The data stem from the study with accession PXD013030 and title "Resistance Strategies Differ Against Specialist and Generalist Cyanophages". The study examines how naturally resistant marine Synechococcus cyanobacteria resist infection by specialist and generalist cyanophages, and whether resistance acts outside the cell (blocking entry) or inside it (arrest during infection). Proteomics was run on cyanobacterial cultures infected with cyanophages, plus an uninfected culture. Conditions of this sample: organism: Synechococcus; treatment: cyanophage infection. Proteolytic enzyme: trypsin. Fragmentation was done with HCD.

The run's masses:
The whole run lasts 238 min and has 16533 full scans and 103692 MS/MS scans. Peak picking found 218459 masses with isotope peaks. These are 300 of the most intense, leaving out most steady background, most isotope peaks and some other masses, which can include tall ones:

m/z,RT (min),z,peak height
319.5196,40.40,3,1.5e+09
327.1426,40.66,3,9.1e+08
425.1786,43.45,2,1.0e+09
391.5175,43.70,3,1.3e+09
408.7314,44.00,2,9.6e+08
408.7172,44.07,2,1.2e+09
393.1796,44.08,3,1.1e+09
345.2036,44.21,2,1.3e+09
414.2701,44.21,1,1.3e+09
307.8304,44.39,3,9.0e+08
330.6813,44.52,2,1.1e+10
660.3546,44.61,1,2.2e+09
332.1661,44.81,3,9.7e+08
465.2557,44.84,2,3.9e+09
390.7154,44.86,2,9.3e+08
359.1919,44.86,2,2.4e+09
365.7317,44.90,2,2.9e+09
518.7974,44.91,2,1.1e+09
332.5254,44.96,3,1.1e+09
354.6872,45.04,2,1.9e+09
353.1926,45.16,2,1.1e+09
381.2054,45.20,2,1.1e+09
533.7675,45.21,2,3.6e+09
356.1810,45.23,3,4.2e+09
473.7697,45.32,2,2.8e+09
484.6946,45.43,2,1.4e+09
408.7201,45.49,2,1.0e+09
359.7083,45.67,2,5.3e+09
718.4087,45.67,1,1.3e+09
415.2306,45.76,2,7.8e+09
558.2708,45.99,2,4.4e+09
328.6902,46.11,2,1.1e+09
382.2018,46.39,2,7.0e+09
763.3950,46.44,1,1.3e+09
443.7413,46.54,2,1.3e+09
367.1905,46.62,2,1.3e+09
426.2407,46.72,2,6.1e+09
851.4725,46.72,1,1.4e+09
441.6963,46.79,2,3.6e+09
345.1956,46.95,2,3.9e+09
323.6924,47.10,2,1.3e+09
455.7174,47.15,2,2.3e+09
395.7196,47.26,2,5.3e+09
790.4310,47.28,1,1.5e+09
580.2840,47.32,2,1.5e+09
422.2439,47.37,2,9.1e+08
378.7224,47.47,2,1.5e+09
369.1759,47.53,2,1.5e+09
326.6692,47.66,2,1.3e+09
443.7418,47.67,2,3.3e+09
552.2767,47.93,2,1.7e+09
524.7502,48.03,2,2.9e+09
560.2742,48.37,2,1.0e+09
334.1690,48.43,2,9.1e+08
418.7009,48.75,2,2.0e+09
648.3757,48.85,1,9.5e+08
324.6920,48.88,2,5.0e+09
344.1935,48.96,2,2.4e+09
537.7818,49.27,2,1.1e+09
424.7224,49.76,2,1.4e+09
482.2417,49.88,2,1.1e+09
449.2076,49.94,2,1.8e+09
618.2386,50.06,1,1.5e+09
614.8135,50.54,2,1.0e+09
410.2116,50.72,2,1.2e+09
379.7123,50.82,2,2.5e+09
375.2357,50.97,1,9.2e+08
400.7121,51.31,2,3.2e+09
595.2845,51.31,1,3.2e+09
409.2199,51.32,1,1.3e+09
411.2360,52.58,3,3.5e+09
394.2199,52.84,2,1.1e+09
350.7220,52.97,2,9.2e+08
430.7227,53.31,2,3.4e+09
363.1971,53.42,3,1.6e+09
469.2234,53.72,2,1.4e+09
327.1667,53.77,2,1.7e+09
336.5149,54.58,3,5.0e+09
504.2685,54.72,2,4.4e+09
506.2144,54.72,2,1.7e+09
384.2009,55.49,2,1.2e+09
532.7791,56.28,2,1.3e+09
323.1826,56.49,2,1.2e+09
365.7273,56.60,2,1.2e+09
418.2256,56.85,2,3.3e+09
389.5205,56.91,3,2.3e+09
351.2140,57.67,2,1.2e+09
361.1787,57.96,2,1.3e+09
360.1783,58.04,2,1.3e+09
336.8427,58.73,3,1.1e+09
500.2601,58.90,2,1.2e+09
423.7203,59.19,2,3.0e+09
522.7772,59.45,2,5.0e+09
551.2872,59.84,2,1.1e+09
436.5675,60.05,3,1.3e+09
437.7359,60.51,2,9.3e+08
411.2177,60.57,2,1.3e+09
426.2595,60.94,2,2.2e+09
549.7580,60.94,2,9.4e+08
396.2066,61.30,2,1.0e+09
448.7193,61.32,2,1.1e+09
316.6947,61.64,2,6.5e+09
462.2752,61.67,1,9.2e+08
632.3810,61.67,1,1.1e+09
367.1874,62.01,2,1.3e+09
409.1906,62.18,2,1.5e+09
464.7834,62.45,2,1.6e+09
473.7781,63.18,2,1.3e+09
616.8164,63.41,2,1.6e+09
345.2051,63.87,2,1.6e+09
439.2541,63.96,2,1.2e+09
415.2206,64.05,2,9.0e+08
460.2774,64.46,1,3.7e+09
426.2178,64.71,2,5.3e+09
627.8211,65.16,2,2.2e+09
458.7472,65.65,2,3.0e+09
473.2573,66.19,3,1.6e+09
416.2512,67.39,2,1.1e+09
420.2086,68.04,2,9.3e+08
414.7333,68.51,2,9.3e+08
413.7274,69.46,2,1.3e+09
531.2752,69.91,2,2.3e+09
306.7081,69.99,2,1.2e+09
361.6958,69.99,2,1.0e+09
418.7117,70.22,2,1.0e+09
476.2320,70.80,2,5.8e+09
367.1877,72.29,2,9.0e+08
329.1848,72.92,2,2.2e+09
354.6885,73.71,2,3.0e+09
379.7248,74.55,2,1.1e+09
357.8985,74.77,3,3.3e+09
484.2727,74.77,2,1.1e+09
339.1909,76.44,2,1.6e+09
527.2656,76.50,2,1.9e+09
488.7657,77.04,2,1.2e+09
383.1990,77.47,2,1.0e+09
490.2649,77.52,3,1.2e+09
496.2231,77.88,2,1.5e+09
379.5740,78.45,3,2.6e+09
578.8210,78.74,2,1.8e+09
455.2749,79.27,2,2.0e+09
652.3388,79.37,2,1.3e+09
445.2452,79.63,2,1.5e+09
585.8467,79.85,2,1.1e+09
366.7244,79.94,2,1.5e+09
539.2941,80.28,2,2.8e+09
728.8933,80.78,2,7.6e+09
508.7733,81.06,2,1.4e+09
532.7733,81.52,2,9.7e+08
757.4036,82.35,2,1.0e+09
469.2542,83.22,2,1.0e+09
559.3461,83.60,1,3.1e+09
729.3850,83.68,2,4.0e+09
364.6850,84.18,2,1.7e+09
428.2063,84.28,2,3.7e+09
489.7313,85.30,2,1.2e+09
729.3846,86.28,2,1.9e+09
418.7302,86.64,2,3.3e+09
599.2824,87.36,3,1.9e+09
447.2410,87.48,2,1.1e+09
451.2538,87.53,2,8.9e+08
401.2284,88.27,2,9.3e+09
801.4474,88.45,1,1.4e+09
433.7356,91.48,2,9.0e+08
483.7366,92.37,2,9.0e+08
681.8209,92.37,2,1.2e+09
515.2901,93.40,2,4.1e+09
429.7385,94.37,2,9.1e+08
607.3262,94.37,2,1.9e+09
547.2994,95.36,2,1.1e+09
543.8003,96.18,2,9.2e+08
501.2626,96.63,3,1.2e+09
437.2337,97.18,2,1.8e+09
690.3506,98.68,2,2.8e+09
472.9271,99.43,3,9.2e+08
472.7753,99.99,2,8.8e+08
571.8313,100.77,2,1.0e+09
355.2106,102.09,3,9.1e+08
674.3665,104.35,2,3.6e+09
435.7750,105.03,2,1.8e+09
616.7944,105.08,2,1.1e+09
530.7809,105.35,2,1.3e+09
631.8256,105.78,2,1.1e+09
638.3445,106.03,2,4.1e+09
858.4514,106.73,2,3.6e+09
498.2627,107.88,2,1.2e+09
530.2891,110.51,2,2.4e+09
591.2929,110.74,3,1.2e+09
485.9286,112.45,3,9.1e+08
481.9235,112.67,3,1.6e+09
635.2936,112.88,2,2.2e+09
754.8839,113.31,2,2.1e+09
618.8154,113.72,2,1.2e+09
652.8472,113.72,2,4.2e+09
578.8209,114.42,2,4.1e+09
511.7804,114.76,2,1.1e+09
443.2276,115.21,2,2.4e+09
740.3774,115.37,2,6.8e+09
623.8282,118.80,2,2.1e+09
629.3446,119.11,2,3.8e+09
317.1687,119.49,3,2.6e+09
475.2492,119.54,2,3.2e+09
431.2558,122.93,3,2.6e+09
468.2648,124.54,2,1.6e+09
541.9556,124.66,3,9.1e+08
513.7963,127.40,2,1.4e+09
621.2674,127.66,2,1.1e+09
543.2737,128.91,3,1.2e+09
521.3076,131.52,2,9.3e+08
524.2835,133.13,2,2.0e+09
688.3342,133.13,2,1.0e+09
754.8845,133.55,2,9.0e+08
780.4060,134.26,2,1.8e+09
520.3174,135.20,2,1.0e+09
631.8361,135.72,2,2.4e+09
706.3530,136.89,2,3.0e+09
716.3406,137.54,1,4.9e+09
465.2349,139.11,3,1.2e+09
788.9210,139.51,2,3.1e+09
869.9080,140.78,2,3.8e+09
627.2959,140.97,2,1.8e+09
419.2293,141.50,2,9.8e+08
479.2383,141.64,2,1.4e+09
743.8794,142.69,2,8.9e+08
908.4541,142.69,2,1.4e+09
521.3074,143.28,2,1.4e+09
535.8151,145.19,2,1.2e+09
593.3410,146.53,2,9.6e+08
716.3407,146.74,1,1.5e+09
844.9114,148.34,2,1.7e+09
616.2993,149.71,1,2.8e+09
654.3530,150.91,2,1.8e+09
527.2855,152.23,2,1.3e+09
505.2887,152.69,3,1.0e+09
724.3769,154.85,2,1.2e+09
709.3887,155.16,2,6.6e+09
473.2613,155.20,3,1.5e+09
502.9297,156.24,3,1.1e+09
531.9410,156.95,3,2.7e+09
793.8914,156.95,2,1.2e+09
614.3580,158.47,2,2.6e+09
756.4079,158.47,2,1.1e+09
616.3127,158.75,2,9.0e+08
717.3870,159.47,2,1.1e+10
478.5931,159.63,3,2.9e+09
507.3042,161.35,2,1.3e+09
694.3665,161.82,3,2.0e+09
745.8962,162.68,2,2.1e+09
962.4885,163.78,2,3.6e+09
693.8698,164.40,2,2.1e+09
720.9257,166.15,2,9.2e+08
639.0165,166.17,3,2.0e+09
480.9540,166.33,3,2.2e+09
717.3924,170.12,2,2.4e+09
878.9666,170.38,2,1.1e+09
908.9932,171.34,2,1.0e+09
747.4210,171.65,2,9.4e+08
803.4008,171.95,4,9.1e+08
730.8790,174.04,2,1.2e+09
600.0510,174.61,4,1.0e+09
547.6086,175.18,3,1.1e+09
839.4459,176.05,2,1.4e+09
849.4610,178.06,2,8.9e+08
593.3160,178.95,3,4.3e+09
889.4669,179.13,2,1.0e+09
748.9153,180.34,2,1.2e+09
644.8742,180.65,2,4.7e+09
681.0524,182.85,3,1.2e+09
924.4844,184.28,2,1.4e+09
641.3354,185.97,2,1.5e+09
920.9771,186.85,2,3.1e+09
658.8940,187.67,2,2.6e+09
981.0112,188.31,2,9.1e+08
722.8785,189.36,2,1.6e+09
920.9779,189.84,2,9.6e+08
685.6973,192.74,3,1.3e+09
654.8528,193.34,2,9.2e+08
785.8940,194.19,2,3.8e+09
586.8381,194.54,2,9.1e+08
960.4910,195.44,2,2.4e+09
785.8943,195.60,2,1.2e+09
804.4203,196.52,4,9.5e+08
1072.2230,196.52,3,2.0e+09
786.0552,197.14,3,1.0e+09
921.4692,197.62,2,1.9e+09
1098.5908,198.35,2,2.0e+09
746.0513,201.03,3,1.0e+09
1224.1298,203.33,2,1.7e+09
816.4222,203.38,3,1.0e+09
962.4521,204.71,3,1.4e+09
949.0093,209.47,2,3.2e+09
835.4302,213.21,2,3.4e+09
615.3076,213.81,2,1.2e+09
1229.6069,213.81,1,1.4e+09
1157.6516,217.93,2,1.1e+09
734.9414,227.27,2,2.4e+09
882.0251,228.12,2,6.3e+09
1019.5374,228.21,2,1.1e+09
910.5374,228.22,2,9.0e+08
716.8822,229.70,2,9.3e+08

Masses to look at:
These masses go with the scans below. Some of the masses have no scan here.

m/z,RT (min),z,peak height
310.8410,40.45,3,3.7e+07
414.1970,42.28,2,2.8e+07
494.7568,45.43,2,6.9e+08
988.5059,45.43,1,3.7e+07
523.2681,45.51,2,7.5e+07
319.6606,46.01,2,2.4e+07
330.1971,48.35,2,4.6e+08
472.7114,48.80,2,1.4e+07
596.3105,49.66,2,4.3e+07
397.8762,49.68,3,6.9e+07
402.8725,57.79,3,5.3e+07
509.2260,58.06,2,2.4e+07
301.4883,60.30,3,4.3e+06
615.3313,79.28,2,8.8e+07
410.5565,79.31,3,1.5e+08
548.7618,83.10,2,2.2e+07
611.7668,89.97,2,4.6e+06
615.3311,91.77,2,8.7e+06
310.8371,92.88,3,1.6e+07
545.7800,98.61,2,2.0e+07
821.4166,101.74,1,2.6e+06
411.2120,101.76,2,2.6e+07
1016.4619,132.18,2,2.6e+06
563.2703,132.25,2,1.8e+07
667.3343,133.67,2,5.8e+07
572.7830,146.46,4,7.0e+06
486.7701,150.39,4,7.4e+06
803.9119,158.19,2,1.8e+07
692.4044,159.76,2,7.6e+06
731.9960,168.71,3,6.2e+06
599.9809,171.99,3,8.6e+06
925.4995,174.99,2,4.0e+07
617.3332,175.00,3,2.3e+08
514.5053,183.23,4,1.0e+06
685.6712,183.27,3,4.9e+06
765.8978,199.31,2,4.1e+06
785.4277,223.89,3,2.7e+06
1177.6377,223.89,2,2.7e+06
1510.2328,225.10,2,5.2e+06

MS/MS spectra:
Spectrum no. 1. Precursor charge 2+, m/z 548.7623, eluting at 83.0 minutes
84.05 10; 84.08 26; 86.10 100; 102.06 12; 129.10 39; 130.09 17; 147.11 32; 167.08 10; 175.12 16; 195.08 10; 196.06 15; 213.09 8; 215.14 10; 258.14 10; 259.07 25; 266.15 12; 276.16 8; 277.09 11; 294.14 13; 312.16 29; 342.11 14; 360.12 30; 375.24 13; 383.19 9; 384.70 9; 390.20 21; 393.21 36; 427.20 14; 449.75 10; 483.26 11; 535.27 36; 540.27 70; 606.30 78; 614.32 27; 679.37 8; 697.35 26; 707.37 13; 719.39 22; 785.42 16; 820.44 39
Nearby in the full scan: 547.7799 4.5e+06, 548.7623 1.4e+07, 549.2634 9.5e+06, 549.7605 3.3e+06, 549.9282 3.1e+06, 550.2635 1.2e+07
Ion assignments: 86.10 immonium L/I, 606.30 y5, 820.44 y7, 535.27 y4, 360.12 b3-H2O, 259.07 b2-H2O, 719.39 y6, 175.12 y1, 375.24 y3, 102.06 a1, 277.09 b2, 215.14 TL internal, 84.05 immonium E-H2O, 213.09 b2-CH4SO
ID: EM[Oxidation]TLAC[Carbamidomethyl]SIR
Chance of being right: 0.99
Next best: -

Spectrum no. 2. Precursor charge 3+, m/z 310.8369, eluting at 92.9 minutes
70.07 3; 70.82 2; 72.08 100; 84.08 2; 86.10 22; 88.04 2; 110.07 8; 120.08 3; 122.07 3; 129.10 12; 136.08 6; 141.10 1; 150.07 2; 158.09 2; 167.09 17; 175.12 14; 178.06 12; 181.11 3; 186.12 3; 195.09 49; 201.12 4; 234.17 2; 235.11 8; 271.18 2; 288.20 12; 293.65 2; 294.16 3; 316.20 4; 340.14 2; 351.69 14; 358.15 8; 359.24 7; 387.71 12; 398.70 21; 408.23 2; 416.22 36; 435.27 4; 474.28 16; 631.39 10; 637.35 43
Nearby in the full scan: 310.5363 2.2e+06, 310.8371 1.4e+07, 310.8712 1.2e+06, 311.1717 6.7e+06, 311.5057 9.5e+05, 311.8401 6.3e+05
Ion assignments: 72.08 immonium V, 195.09 GH internal, 637.35 y4, 416.22 y6(2+), 86.10 immonium L/I, 167.09 GH-CO internal, 474.28 y3, 175.12 y1, 288.20 y2, 387.71 y5(2+), 129.10 a2, 358.15 GHY internal, 110.07 immonium H, 136.08 immonium Y, 294.16 b3, 271.18 y2-NH3, 158.09 y1-NH3
ID: VGHYWLR
Chance of being right: 0.99
Next best: -

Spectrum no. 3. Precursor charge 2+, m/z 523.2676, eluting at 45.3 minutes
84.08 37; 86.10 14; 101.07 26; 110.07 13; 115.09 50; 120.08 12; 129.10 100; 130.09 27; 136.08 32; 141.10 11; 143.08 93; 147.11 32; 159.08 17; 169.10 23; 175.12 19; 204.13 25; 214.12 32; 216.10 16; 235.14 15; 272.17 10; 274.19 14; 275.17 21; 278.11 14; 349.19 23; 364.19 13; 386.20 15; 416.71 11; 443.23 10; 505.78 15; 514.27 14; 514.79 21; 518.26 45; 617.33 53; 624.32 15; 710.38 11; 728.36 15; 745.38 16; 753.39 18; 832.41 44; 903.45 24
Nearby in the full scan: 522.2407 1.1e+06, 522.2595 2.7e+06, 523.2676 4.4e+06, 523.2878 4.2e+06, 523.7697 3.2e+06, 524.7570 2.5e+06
Ion assignments: none made
ID: none found

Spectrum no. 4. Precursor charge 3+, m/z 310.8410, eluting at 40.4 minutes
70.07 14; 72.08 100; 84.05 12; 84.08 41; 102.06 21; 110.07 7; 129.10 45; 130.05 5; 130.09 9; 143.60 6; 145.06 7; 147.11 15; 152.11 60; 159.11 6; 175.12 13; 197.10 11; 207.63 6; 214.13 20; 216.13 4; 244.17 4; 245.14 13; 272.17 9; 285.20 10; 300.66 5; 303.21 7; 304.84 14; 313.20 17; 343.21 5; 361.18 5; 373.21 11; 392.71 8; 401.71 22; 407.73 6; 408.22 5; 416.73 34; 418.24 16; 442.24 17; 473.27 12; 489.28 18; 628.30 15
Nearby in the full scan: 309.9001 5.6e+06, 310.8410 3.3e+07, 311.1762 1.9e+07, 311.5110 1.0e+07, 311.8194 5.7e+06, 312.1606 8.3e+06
Ion assignments: 72.08 immonium V, 152.11 y2(2+), 129.10 y1-H2O, 84.08 immonium K-NH3, 102.06 immonium E, 214.13 b2, 489.28 y4, 442.24 b4, 313.20 b3, 418.24 y3, 628.30 b6, 147.11 y1, 304.84 p-H2O(3+), 245.14 y4(2+), 84.05 immonium E-H2O, 197.10 b2-NH3, 285.20 a3, 130.09 y1-NH3, 392.71 b7(2+), 303.21 y2, 143.60 y2-NH3(2+), 300.66 y5-H2O(2+)
ID: GRVEADRK
Chance of being right: 0.90
Next best: -

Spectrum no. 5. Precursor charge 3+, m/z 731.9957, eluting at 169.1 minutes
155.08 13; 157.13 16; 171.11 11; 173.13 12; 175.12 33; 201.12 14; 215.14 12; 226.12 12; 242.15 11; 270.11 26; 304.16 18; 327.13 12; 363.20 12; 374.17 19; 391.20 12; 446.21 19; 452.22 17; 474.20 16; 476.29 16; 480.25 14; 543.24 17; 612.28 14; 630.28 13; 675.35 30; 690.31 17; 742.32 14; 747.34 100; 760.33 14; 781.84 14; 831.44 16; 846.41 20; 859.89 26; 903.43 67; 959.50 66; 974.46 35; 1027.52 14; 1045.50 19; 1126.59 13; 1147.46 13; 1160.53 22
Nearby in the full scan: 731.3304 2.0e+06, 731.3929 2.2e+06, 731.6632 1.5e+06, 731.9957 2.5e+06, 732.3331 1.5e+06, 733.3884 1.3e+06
Ion assignments: 747.34 y6, 903.43 y8, 974.46 y9, 175.12 y1, 859.89 y16(2+), 270.11 b3, 1160.53 y11, 846.41 y7, 1045.50 y10, 446.21 a5, 374.17 y6(2+), 452.22 y8(2+), 543.24 y4, 690.31 y5, 474.20 b5, 612.28 b7-H2O, 781.84 y14(2+), 630.28 b7, 1147.46 b11, 155.08 b2, 327.13 b4
ID: GPDGFGVEC[Carbamidomethyl]LDAAGVGFC[Carbamidomethyl]HAR selected as M+2
Chance of being right: 0.99
Next best: -

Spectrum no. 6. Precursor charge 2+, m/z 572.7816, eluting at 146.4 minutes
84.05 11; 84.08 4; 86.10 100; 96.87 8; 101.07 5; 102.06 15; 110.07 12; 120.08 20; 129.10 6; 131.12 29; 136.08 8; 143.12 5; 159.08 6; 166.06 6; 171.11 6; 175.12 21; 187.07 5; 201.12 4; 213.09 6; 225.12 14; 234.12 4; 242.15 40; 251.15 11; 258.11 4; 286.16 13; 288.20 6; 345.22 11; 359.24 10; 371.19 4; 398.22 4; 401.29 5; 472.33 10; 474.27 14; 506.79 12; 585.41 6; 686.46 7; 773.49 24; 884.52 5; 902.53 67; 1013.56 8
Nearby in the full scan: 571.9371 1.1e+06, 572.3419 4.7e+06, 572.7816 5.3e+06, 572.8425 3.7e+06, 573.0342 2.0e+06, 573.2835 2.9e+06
Ion assignments: none made
ID: no reliable match

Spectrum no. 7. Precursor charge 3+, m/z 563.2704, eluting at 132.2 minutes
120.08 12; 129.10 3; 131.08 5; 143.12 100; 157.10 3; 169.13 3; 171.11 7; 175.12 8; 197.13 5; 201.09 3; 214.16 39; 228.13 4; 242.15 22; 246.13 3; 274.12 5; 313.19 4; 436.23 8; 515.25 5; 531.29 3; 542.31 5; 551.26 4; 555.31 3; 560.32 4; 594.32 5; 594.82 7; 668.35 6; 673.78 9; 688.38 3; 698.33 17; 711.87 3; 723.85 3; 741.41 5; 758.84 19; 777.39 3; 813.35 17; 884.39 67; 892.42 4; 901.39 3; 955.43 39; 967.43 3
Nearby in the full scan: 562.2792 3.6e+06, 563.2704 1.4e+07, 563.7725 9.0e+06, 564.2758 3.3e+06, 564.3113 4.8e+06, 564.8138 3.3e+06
Ion assignments: 143.12 a2, 758.84 y13(2+), 673.78 y11(2+), 175.12 y1, 171.11 b2, 515.25 y8(2+), 228.13 b3, 892.42 y7, 777.39 y6
ID: GLGLSDDHDSLC[Carbamidomethyl]LER selected as M+1
Chance of being right: 0.90
Next best: -

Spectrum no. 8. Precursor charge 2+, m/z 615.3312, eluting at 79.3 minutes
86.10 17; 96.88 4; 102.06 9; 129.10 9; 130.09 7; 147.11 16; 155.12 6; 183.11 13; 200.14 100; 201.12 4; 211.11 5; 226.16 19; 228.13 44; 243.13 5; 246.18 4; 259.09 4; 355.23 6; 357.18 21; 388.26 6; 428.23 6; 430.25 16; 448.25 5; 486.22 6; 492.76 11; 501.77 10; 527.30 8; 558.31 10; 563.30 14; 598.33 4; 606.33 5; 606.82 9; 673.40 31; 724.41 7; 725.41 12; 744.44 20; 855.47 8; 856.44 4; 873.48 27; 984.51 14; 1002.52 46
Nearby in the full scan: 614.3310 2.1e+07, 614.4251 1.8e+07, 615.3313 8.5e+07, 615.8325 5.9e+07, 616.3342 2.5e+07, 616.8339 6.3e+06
Ion assignments: 200.14 a2, 1002.52 y8, 228.13 b2, 673.40 y5, 873.48 y7, 357.18 b3, 744.44 y6, 226.16 PK internal, 86.10 immonium L/I, 430.25 y3-H2O, 147.11 y1, 984.51 y8-H2O, 492.76 y8-H2O(2+), 501.77 y8(2+), 558.31 y9(2+), 102.06 immonium E, 129.10 y1-H2O, 606.82 p-NH3(2+), 527.30 PKW[Oxidation]V internal, 855.47 y7-H2O, 130.09 y1-NH3, 486.22 b4, 428.23 PKW[Oxidation] internal, 448.25 y3, 243.13 LE internal, 211.11 b2-NH3, 606.33 p-H2O(2+), 246.18 y2, 259.09 EE internal
ID: NLEEAPKW[Oxidation]VK
Chance of being right: 0.90
Next best: -

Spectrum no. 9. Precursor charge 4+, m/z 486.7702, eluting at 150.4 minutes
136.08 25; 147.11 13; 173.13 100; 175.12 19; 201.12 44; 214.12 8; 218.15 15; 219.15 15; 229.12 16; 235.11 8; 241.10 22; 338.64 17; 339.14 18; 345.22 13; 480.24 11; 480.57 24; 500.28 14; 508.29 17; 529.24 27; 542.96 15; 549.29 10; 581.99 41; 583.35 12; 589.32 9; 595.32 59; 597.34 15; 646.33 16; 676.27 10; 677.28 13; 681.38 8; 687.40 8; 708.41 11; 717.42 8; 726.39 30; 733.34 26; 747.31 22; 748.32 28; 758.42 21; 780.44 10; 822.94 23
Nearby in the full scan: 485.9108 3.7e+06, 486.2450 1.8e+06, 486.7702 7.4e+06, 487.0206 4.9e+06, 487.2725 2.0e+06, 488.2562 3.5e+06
Ion assignments: 173.13 a2, 201.12 b2, 581.99 y15(3+), 822.94 y14(2+), 758.42 y13(2+), 218.15 y2, 147.11 y1, 589.32 y5, 717.42 y6
ID: SLVEEDKLELAKELEAK
Chance of being right: 0.90
Next best: -
Probably mixed in: HDLYM[Oxidation]ALSYAVR, 3+, precursor 485.58. Ions: 175.12 y1, 345.22 y3, 508.29 y4, 529.24 b4, 595.32 y5, 676.27 b5, 708.41 y6, 747.31 b6

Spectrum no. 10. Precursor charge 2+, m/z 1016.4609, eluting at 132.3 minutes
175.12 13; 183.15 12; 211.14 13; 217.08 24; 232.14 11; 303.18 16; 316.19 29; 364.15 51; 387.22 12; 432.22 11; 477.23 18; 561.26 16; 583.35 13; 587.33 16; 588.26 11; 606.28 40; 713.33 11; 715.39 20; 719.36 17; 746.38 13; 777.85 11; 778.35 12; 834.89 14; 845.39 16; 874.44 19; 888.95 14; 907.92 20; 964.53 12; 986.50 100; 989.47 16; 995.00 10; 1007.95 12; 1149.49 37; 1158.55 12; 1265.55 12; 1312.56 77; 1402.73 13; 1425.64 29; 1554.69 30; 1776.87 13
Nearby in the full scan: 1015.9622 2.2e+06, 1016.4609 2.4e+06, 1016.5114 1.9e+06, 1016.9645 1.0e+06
Ion assignments: 1312.56 y11, 364.15 b3, 606.28 b5, 1149.49 y10, 1554.69 y13, 1425.64 y12, 217.08 b2, 907.92 y15(2+), 874.44 y8, 477.23 b4, 719.36 b6, 561.26 y5, 303.18 y3, 989.47 y9, 175.12 y1, 746.38 y7, 778.35 y13(2+) isotope, 432.22 y4, 713.33 y12(2+), 777.85 y13(2+), 232.14 y2
ID: SEFIEIYC[Carbamidomethyl]DQGKEEAGR selected as M+1
Chance of being right: 0.99
Next best: -

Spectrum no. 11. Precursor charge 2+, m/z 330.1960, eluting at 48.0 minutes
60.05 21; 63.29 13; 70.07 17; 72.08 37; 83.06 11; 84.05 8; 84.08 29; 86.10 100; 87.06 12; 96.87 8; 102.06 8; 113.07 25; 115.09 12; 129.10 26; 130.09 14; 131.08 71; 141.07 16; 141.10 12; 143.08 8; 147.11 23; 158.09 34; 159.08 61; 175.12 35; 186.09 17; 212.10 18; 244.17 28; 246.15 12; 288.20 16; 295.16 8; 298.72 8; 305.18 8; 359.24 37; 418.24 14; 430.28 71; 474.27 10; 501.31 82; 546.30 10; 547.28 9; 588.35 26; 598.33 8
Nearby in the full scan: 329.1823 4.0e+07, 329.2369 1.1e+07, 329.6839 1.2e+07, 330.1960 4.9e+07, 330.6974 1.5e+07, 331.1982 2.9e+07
Ion assignments: 86.10 immonium L/I, 501.31 y5, 430.28 y4, 131.08 a2, 159.08 b2, 359.24 y3, 175.12 y1, 158.09 y1-NH3, 588.35 y6, 60.05 immonium S, 212.10 b3-H2O, 141.07 b2-H2O, 288.20 y2, 115.09 AA-CO internal, 143.08 AA internal
ID: ASAAALR
Chance of being right: 0.99
Next best: -

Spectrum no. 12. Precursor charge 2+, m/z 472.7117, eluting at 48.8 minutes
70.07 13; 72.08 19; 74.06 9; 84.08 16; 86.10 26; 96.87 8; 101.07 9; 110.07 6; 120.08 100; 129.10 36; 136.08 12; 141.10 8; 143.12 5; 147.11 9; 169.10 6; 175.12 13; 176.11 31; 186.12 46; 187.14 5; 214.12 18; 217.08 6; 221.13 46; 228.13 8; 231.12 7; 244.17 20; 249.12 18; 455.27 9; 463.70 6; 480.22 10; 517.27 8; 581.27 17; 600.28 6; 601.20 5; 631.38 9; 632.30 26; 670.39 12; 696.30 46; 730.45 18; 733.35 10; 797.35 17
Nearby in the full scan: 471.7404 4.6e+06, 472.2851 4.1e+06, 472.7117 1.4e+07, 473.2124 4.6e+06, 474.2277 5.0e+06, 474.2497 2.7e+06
Ion assignments: 120.08 immonium F, 696.30 y6, 221.13 a2, 632.30 y6-CH4SO, 249.12 b2, 581.27 y5, 797.35 y7, 175.12 y1, 733.35 y7-CH4SO, 480.22 y4, 74.06 immonium T, 517.27 y5-CH4SO, 463.70 p-H2O(2+)
ID: FTDTAM[Oxidation]SR
Chance of being right: 0.60
Next best: FTDTSMSR (confidence 0.40)
More than one sequence is compatible with the scan.

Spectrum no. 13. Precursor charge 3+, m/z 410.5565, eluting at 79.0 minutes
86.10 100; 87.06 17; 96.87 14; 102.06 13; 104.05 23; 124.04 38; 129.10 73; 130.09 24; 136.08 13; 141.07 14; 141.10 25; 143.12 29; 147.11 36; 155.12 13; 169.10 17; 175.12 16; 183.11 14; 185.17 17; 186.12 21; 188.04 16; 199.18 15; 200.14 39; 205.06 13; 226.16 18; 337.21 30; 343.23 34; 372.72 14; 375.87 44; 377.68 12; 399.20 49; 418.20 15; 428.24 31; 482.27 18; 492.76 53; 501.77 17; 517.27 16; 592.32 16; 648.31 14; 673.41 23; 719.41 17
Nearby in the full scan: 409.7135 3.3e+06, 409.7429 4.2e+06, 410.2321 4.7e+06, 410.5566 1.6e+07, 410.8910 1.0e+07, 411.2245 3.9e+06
Ion assignments: 86.10 immonium L/I, 129.10 y1-H2O, 492.76 y8-H2O(2+), 200.14 a2, 147.11 y1, 428.24 y7-H2O(2+), 337.21 y5(2+), 130.09 y1-NH3, 673.41 y5, 501.77 y8(2+), 87.06 a1, 372.72 y6(2+), 102.06 immonium E
ID: NLEEAPKW[Oxidation]VK
Chance of being right: 0.35
Next best: -

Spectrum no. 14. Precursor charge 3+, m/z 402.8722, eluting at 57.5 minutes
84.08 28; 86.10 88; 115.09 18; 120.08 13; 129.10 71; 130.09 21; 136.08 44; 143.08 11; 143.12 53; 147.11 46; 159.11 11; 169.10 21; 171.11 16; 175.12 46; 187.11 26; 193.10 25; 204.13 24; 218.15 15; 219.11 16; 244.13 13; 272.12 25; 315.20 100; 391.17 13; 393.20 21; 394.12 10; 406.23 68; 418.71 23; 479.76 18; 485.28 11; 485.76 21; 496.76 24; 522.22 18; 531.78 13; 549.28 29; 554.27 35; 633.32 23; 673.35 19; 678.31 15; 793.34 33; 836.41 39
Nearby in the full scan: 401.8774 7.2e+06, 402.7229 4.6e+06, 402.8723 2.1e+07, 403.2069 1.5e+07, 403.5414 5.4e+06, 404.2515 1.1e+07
Ion assignments: 315.20 y3, 129.10 y1-H2O, 147.11 y1, 136.08 immonium Y, 836.41 y7, 554.27 y10(2+), 84.08 immonium K-NH3, 187.11 a2, 272.12 b3, 496.76 y9(2+), 418.71 y7(2+), 130.09 y1-NH3, 673.35 y6, 522.22 YDKD internal, 218.15 y2, 244.13 a3
ID: VDGVYDKDPAK
Chance of being right: 0.99
Next best: -

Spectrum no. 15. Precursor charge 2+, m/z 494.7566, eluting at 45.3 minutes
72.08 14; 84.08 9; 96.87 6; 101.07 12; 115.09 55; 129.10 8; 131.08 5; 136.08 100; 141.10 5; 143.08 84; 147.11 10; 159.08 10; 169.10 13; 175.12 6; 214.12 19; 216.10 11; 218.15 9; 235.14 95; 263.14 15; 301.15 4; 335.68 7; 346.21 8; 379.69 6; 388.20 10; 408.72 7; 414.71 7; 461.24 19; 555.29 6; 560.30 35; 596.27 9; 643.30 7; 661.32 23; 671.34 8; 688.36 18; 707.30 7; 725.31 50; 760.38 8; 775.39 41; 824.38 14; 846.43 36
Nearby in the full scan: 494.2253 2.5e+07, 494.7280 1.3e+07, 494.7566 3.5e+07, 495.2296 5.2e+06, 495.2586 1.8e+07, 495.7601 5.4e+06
Ion assignments: 143.08 b2, 115.09 a2, 775.39 y7, 846.43 y8, 560.30 y5, 214.12 b3, 461.24 y4, 688.36 y6, 72.08 immonium V, 101.07 immonium Q, 216.10 SQ internal, 159.08 AS internal, 388.20 y7(2+), 147.11 y1, 218.15 y2, 84.08 immonium K-NH3, 346.21 y3, 671.34 y6-NH3, 129.10 y1-H2O, 643.30 b7, 335.68 y6-H2O(2+), 414.71 y8-H2O(2+), 379.69 y7-NH3(2+), 131.08 AS-CO internal, 301.15 b4
ID: AAASQVDQAK
Chance of being right: 0.99
Next best: -

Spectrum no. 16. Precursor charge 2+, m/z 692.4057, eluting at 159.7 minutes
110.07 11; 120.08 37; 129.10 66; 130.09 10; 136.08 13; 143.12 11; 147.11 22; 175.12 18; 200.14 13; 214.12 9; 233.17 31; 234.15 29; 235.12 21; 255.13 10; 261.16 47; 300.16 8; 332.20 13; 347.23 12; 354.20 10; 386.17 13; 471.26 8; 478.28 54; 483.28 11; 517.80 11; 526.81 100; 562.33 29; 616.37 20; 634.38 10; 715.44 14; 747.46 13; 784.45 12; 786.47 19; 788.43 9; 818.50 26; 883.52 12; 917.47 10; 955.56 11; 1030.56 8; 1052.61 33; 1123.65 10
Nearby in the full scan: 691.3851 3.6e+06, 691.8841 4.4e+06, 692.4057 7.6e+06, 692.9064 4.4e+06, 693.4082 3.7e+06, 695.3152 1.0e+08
Ion assignments: 526.81 y10(2+), 129.10 y1-H2O, 478.28 y9(2+), 261.16 b2, 120.08 immonium F, 1052.61 y10, 233.17 a2, 562.33 y11(2+), 234.15 y2, 818.50 y8, 147.11 y1, 235.12 PH internal, 616.37 y6-H2O, 332.20 b3, 747.46 y7, 347.23 y3, 110.07 immonium H, 517.80 y10-H2O(2+), 955.56 y9, 1123.65 y11, 634.38 y6, 130.09 y1-NH3
ID: FLAPHALSSILSK
Chance of being right: 0.99
Next best: -

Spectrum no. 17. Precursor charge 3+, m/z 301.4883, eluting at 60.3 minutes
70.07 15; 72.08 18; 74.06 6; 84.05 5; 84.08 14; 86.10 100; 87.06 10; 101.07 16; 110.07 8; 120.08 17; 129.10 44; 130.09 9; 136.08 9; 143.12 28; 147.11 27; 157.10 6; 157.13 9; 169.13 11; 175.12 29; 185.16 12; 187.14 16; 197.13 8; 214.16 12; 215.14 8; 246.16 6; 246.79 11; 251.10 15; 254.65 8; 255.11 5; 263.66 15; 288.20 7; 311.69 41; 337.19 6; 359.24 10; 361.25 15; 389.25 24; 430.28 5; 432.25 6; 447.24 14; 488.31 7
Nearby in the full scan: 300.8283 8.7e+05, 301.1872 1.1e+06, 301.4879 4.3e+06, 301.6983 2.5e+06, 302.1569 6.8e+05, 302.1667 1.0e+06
Ion assignments: 86.10 immonium L/I, 175.12 y1, 389.25 y3, 120.08 immonium F, 263.66 y4(2+), 87.06 a1, 110.07 immonium H, 254.65 y4-H2O(2+), 288.20 y2, 337.19 y5(2+), 74.06 immonium T
ID: NDFHTLR
Chance of being right: 0.99
Next best: -

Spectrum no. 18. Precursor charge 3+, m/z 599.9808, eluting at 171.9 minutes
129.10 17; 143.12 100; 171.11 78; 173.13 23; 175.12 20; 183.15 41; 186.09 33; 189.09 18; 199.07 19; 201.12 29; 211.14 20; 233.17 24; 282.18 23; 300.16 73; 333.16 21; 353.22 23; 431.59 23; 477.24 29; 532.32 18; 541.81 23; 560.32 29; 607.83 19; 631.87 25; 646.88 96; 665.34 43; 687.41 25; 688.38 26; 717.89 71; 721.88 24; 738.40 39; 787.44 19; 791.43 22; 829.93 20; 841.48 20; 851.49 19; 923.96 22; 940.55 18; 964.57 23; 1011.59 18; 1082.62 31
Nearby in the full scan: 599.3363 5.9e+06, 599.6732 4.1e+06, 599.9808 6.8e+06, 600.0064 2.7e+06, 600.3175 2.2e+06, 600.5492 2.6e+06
Ion assignments: 717.89 y13(2+), 738.40 y6, 631.87 y11(2+), 964.57 y8, 791.43 y14(2+), 175.12 y1, 199.07 b2-H2O, 851.49 y7, 532.32 y9(2+), 189.09 a2
ID: ESFGDAQVLLHGLQQR
Chance of being right: 0.99
Next best: -

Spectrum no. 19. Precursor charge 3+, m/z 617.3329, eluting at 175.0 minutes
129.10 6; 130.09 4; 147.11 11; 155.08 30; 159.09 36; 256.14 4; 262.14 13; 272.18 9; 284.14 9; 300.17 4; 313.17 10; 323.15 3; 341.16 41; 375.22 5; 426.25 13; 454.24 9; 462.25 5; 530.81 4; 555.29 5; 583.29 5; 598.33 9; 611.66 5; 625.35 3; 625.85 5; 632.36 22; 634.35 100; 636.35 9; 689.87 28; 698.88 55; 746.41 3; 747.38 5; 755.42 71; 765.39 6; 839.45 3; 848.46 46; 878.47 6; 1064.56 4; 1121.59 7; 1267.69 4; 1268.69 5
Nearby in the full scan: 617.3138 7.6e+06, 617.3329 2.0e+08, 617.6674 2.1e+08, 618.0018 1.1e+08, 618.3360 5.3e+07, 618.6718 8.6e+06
Ion assignments: 634.35 y12(2+), 755.42 y14(2+), 698.88 y13(2+), 848.46 y15(2+), 341.16 b3, 159.09 immonium W, 155.08 b2, 689.87 y13-H2O(2+), 632.36 y6, 426.25 a4, 262.14 y2, 147.11 y1, 313.17 a3, 636.35 PLRGPN[Deamidated] internal, 284.14 PW internal, 272.18 WL-CO internal, 598.33 y16(3+), 454.24 b4, 129.10 y1-H2O, 375.22 y3, 462.25 y4, 583.29 b5, 747.38 y7, 611.66 p-NH3(3+), 1268.69 y12 isotope, 555.29 a5, 1267.69 y12, 256.14 PW-CO internal, 300.17 WL internal, 130.09 y1-NH3, 323.15 b3-H2O, 746.41 y14-H2O(2+), 839.45 y15-H2O(2+), 625.35 y12-H2O(2+)
ID: GPWLEPLRGPN[Deamidated]GLSLDK
Chance of being right: 0.95
Next best: -

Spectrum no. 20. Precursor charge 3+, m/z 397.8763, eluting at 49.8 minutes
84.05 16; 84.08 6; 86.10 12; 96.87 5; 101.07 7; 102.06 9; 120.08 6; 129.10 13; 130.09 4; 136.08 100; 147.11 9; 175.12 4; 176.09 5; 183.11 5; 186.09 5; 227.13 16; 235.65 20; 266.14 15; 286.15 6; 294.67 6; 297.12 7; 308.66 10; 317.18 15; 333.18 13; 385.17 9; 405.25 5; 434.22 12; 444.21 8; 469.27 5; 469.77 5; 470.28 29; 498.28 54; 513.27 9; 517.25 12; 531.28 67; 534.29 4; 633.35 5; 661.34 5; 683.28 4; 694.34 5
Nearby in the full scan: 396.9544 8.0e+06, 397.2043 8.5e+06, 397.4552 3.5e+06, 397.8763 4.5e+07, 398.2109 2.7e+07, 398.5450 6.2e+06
Ion assignments: 136.08 immonium Y, 531.28 y5, 498.28 b5, 470.28 a5, 84.05 immonium E-H2O, 266.14 y5(2+), 129.10 y1-H2O, 333.18 y3, 434.22 y4, 513.27 y5-H2O, 102.06 immonium E, 385.17 PTGE internal, 147.11 y1, 101.07 immonium Q, 84.08 immonium K-NH3, 694.34 y6, 186.09 GQ internal, 661.34 b6, 633.35 a6, 130.09 y1-NH3
ID: GRGQVYPTGEK
Chance of being right: 0.99
Next best: -

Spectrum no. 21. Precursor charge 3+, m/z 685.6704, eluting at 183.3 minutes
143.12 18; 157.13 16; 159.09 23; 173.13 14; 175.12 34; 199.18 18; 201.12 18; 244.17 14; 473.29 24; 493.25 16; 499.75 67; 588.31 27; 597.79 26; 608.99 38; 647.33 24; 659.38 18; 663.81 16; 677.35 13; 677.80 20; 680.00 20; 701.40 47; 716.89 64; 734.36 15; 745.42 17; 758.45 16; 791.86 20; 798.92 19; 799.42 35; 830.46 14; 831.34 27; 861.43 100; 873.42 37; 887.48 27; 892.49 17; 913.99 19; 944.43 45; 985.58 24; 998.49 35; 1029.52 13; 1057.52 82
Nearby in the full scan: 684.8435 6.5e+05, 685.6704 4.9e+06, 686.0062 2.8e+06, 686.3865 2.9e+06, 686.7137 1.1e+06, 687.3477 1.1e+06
Ion assignments: 861.43 y7, 1057.52 b9, 499.75 y8(2+), 701.40 y6, 944.43 b8, 608.99 y15(3+), 998.49 y8, 831.34 b7, 588.31 y5, 597.79 b10(2+), 473.29 y4, 791.86 b13(2+), 680.00 p-NH3(3+), 677.80 b11(2+), 201.12 IS internal, 173.13 IS-CO internal, 1029.52 a9, 677.35 y11(2+)
ID: DDISRDEILHC[Carbamidomethyl]LDQLRG
Chance of being right: 0.99
Next best: -

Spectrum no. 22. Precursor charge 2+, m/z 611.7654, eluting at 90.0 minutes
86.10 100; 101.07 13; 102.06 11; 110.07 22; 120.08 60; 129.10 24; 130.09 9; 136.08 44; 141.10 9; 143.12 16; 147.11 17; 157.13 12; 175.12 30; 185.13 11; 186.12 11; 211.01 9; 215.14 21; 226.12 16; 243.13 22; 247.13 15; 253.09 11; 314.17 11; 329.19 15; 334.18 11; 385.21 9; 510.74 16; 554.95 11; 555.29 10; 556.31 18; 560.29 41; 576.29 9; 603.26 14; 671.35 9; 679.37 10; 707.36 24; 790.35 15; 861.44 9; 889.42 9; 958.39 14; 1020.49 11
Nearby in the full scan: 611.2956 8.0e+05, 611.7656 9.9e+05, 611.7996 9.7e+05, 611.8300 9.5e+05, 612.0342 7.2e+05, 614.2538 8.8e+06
Ion assignments: 86.10 immonium L/I, 243.13 b2, 215.14 a2, 247.13 y2, 958.39 b10-H2O, 603.26 p-NH3(2+), 102.06 immonium E, 314.17 b3, 385.21 b4
ID: IEAAGGSC[Carbamidomethyl]ETLD
Chance of being right: 0.90
Next best: -

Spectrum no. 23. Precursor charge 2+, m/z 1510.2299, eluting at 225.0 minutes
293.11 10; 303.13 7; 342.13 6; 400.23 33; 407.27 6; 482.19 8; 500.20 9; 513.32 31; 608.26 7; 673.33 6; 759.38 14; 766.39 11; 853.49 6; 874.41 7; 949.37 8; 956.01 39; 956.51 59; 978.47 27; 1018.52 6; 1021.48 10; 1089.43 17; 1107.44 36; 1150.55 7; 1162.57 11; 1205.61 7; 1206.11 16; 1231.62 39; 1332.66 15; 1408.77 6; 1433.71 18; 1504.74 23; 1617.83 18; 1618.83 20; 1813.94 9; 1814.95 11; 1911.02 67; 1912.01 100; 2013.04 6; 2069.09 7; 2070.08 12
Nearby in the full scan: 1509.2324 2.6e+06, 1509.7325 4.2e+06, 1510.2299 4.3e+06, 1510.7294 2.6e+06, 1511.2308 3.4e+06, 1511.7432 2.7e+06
Ion assignments: 1912.01 y17 isotope, 1911.02 y17, 956.51 y17(2+) isotope, 1231.62 y10, 956.01 y17(2+), 1107.44 b10, 400.23 y3, 513.32 y4, 1504.74 y13, 1618.83 y14 isotope, 1433.71 y12, 1617.83 y14, 1089.43 b10-H2O, 1206.11 y22(2+) isotope, 1332.66 y11, 759.38 y6, 2070.08 y19 isotope, 1814.95 y16 isotope, 293.11 b2, 1021.48 y8, 500.20 PDEGT internal, 1813.94 y16, 874.41 y7, 1205.61 y22(2+), 2069.09 y19, 608.26 b5, 342.13 PDE internal, 407.27 PPVL internal
ID: YELSDPDEGTPPVLATTPIFDMDLPQR selected as M+2
Chance of being right: 0.99
Next best: -

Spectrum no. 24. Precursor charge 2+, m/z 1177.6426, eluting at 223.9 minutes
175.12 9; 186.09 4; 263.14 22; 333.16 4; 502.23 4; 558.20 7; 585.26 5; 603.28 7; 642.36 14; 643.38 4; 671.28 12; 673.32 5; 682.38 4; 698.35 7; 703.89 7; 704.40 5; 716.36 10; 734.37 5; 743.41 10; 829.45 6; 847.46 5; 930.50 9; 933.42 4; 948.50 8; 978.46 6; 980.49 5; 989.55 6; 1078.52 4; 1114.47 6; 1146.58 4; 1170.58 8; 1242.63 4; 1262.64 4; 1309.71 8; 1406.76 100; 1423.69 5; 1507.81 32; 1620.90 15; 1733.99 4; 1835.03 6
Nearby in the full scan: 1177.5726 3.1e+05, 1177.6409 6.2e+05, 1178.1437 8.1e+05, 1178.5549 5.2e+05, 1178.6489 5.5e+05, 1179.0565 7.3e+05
Ion assignments: 1406.76 y13, 1507.81 y14, 1620.90 y15, 642.36 y5, 743.41 y6, 716.36 b7-H2O, 930.50 b9-H2O, 175.12 y1, 1309.71 y12, 948.50 b9, 603.28 b6-H2O, 703.89 y13(2+), 1835.03 y17, 829.45 b8-H2O, 734.37 b7, 847.46 b8, 1733.99 y16, 502.23 b5-H2O
ID: EGFSVTLLTPGPEGLITPEQLR
Chance of being right: 0.90
Next best: -

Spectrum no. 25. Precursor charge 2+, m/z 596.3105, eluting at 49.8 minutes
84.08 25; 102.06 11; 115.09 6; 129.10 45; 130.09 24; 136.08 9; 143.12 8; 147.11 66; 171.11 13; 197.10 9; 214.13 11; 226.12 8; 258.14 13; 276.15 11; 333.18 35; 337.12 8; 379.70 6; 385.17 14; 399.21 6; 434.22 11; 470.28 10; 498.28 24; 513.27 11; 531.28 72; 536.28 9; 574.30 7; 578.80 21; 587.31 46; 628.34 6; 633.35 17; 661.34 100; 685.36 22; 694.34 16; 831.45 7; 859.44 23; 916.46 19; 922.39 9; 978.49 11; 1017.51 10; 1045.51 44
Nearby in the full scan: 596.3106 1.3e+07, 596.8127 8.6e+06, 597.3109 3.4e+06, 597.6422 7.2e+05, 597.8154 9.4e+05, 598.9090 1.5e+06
Same neutral mass as scan 20, at another charge and at about the same time. The peaks in common include that scan's b5, b6, y1, y3, y4, y5 and y6.
Ion assignments: 661.34 b6, 531.28 y5, 147.11 y1, 587.31 p-H2O(2+), 129.10 y1-H2O, 1045.51 b10, 333.18 y3, 84.08 immonium K-NH3, 130.09 y1-NH3, 498.28 b5, 859.44 b8, 916.46 b9, 633.35 a6, 694.34 y6, 385.17 PTGE internal, 258.14 y2-H2O, 513.27 y5-H2O, 434.22 y4, 276.15 y2, 102.06 immonium E, 978.49 y9, 214.13 b2, 1017.51 a10, 470.28 a5, 197.10 b2-NH3, 136.08 immonium Y, 831.45 a8, 399.21 b4, 379.70 b7(2+)
ID: GRGQVYPTGEK
Chance of being right: 0.99
Next best: -

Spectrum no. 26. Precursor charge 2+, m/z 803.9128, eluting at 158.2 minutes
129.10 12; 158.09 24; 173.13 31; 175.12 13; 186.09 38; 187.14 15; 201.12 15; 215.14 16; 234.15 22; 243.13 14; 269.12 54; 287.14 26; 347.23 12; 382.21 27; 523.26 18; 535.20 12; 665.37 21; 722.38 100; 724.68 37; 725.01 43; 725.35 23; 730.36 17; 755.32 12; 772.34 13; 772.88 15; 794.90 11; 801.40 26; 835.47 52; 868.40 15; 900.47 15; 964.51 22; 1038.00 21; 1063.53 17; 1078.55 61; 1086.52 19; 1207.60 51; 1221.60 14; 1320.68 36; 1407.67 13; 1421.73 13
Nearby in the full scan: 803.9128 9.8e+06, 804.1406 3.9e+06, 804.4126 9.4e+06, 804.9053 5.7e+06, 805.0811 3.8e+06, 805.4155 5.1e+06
Ion assignments: 722.38 y8, 1078.55 y11, 269.12 b3-H2O, 835.47 y9, 1207.60 y12, 186.09 b2, 1320.68 y13, 173.13 LS-CO internal, 382.21 b4-H2O, 287.14 b3, 158.09 a2, 964.51 y10, 234.15 y2, 665.37 y7, 215.14 TL internal, 187.14 TL-CO internal, 868.40 b8-NH3, 201.12 LS internal, 243.13 LE internal, 1421.73 y14, 772.34 b7, 347.23 y3, 129.10 y1-H2O, 755.32 b7-NH3, 794.90 p-H2O(2+)
ID: NATLENEIGGGGFLSK
Chance of being right: 0.99
Next best: -

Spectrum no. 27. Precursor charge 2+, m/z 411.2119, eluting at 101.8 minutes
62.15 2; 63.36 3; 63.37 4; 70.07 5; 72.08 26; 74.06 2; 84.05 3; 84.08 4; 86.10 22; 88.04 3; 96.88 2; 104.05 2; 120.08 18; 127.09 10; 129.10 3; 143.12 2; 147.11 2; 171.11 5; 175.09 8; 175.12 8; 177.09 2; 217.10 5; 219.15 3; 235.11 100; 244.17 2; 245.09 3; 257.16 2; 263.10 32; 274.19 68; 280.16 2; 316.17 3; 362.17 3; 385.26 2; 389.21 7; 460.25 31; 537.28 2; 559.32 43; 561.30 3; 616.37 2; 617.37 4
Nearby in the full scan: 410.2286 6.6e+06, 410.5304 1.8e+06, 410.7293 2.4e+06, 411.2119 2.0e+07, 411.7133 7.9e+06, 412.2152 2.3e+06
Ion assignments: 235.11 a2, 274.19 y2, 559.32 y5, 263.10 b2, 460.25 y4, 72.08 immonium V, 120.08 immonium F, 175.12 y1, 389.21 y3, 171.11 VA internal, 245.09 b2-H2O, 88.04 a1, 362.17 b3, 143.12 VA-CO internal, 257.16 y2-NH3, 280.16 y5(2+)
ID: DFVADVR
Chance of being right: 0.98
Next best: -

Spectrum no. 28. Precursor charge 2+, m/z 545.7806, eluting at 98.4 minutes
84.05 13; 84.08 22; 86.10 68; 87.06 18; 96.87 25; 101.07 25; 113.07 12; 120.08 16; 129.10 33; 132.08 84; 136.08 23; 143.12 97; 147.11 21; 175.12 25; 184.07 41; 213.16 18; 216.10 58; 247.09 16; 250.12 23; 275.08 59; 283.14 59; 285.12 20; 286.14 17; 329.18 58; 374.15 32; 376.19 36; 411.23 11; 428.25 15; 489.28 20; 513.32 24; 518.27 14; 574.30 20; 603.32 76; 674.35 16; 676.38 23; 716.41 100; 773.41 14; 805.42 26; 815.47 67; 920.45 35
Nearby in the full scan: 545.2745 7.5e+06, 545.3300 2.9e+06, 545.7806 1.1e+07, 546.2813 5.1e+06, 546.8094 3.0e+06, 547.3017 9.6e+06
Ion assignments: 143.12 a1, 86.10 immonium L/I, 920.45 y8, 805.42 y7, 175.12 y1, 513.32 y5, 136.08 immonium Y, 676.38 y6, 286.14 b2, 84.05 immonium E-H2O
ID: [Carbamidomethyl]-IDEYGPIAR
Chance of being right: 0.70
Next best: -

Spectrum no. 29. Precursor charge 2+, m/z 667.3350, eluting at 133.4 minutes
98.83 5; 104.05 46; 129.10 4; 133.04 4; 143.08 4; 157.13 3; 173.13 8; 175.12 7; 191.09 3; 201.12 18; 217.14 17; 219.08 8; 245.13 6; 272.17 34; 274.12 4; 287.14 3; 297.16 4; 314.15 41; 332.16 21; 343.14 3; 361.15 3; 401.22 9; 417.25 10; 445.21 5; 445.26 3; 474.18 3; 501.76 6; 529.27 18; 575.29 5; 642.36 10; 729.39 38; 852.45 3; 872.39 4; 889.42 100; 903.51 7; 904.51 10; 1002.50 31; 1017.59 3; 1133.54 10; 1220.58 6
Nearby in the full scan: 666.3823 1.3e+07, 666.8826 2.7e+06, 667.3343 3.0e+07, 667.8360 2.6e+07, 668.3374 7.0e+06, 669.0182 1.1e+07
Ion assignments: 889.42 y7, 104.05 immonium M, 314.15 b3-H2O, 729.39 y6, 272.17 y2, 1002.50 y8, 332.16 b3, 529.27 y4, 201.12 b2, 217.14 MI-CO internal, 642.36 y5, 1133.54 y9, 401.22 y3, 173.13 a2, 219.08 SM internal, 175.12 y1, 501.76 y8(2+), 1220.58 y10, 245.13 MI internal, 445.21 y7(2+), 133.04 immonium C(cam), 274.12 IC[Carbamidomethyl] internal, 872.39 y7-NH3, 191.09 SM-CO internal, 361.15 IC[Carbamidomethyl]S internal, 343.14 IC[Carbamidomethyl]S-H2O internal
ID: LSMIC[Carbamidomethyl]SIQEPR
Chance of being right: 0.99
Next best: -

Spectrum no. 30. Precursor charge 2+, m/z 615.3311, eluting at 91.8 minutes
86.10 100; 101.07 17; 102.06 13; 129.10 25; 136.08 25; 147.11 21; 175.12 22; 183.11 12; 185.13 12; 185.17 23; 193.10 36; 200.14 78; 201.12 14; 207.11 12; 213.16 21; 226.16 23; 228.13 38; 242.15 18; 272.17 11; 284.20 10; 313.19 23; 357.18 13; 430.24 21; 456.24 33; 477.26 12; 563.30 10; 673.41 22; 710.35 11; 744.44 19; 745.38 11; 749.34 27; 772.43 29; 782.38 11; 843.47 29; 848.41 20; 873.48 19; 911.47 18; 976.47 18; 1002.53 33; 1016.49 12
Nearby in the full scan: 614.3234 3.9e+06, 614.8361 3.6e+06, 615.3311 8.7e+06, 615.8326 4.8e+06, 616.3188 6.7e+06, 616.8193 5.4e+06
The same precursor as scan 8, but 12 min later. Shared peaks include that scan's b2, b3, y1, y5, y6, y7 and y8.
Ion assignments: 86.10 immonium L/I, 200.14 a2, 228.13 b2, 1002.53 y8, 129.10 y1-H2O, 673.41 y5, 147.11 y1, 430.24 y3-H2O, 873.48 y7, 744.44 y6, 357.18 b3, 102.06 immonium E
ID: NLEEAPKW[Oxidation]VK
Chance of being right: 0.65
Next best: -

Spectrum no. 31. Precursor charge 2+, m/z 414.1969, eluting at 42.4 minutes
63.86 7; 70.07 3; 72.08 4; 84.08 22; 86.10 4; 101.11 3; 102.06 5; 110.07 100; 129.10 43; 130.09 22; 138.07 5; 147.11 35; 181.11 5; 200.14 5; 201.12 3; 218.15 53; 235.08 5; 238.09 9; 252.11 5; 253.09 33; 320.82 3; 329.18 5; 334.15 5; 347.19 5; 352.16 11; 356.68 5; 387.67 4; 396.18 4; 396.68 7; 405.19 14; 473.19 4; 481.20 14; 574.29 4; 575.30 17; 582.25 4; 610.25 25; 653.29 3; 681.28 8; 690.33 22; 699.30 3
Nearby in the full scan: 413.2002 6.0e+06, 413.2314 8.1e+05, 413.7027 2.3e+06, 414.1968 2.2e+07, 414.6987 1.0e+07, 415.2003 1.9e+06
Ion assignments: 110.07 immonium H, 218.15 y2, 129.10 y1-H2O, 147.11 y1, 253.09 b2, 610.25 b5, 84.08 immonium K-NH3, 690.33 y6, 130.09 y1-NH3, 575.30 y5, 481.20 b4, 405.19 p-H2O(2+), 352.16 b3, 681.28 b6, 102.06 immonium E, 200.14 y2-H2O, 347.19 y3, 329.18 y3-H2O, 334.15 b3-H2O, 235.08 b2-H2O, 72.08 immonium V, 473.19 DVEE internal, 101.11 immonium K, 201.12 y2-NH3, 653.29 a6
ID: HDVEEAK
Chance of being right: 0.90
Next best: -

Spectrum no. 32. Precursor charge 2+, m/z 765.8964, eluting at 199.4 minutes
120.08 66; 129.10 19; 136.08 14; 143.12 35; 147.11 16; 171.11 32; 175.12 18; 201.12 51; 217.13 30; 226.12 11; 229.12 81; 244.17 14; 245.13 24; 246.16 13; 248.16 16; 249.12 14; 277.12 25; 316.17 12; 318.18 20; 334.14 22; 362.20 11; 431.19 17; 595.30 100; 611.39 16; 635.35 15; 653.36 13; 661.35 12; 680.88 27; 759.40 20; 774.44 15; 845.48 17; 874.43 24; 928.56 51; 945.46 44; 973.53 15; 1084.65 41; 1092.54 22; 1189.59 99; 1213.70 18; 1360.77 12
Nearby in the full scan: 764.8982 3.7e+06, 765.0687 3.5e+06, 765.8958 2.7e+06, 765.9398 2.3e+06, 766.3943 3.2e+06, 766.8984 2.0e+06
Ion assignments: 595.30 y11(2+), 1189.59 y11, 229.12 b2, 120.08 immonium F, 201.12 a2, 945.46 y9, 217.13 PF-CO internal, 245.13 PF internal, 874.43 y8, 1092.54 y10, 334.14 FAD internal, 759.40 y7, 175.12 y1, 431.19 PFAD internal, 246.16 y2, 316.17 PFA internal
ID: DLLPFADAELAEAR
Chance of being right: 0.99
Next best: -

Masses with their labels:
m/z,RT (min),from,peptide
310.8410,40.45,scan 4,GRVEADRK
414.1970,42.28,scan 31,HDVEEAK
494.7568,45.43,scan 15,AAASQVDQAK
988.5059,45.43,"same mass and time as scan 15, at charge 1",AAASQVDQAK
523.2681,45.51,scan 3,not assigned
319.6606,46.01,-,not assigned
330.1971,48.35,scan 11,ASAAALR
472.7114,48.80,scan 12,FTDTAM[Oxidation]SR (uncertain)
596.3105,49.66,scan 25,GRGQVYPTGEK
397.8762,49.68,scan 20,GRGQVYPTGEK
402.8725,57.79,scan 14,VDGVYDKDPAK
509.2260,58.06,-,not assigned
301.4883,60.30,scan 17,NDFHTLR
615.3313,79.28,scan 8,NLEEAPKW[Oxidation]VK
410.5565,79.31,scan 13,NLEEAPKW[Oxidation]VK (only a guess)
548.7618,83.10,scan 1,EM[Oxidation]TLAC[Carbamidomethyl]SIR
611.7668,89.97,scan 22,IEAAGGSC[Carbamidomethyl]ETLD
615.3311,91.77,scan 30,NLEEAPKW[Oxidation]VK (uncertain)
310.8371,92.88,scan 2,VGHYWLR
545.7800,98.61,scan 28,[Carbamidomethyl]-IDEYGPIAR (uncertain)
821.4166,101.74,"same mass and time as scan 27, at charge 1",DFVADVR
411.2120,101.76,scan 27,DFVADVR
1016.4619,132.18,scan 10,SEFIEIYC[Carbamidomethyl]DQGKEEAGR selected as M+1
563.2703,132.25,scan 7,GLGLSDDHDSLC[Carbamidomethyl]LER selected as M+1
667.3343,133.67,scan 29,LSMIC[Carbamidomethyl]SIQEPR
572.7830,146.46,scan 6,not assigned
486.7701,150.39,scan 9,SLVEEDKLELAKELEAK
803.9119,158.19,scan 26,NATLENEIGGGGFLSK
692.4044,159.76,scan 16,FLAPHALSSILSK
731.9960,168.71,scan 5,GPDGFGVEC[Carbamidomethyl]LDAAGVGFC[Carbamidomethyl]HAR selected as M+2
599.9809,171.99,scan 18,ESFGDAQVLLHGLQQR
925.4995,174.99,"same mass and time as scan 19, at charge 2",GPWLEPLRGPN[Deamidated]GLSLDK
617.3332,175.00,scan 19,GPWLEPLRGPN[Deamidated]GLSLDK
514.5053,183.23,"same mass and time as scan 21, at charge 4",DDISRDEILHC[Carbamidomethyl]LDQLRG
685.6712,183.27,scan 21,DDISRDEILHC[Carbamidomethyl]LDQLRG
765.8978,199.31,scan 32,DLLPFADAELAEAR
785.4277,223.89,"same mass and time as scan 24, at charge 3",EGFSVTLLTPGPEGLITPEQLR
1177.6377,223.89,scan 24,EGFSVTLLTPGPEGLITPEQLR
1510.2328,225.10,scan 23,YELSDPDEGTPPVLATTPIFDMDLPQR selected as M+2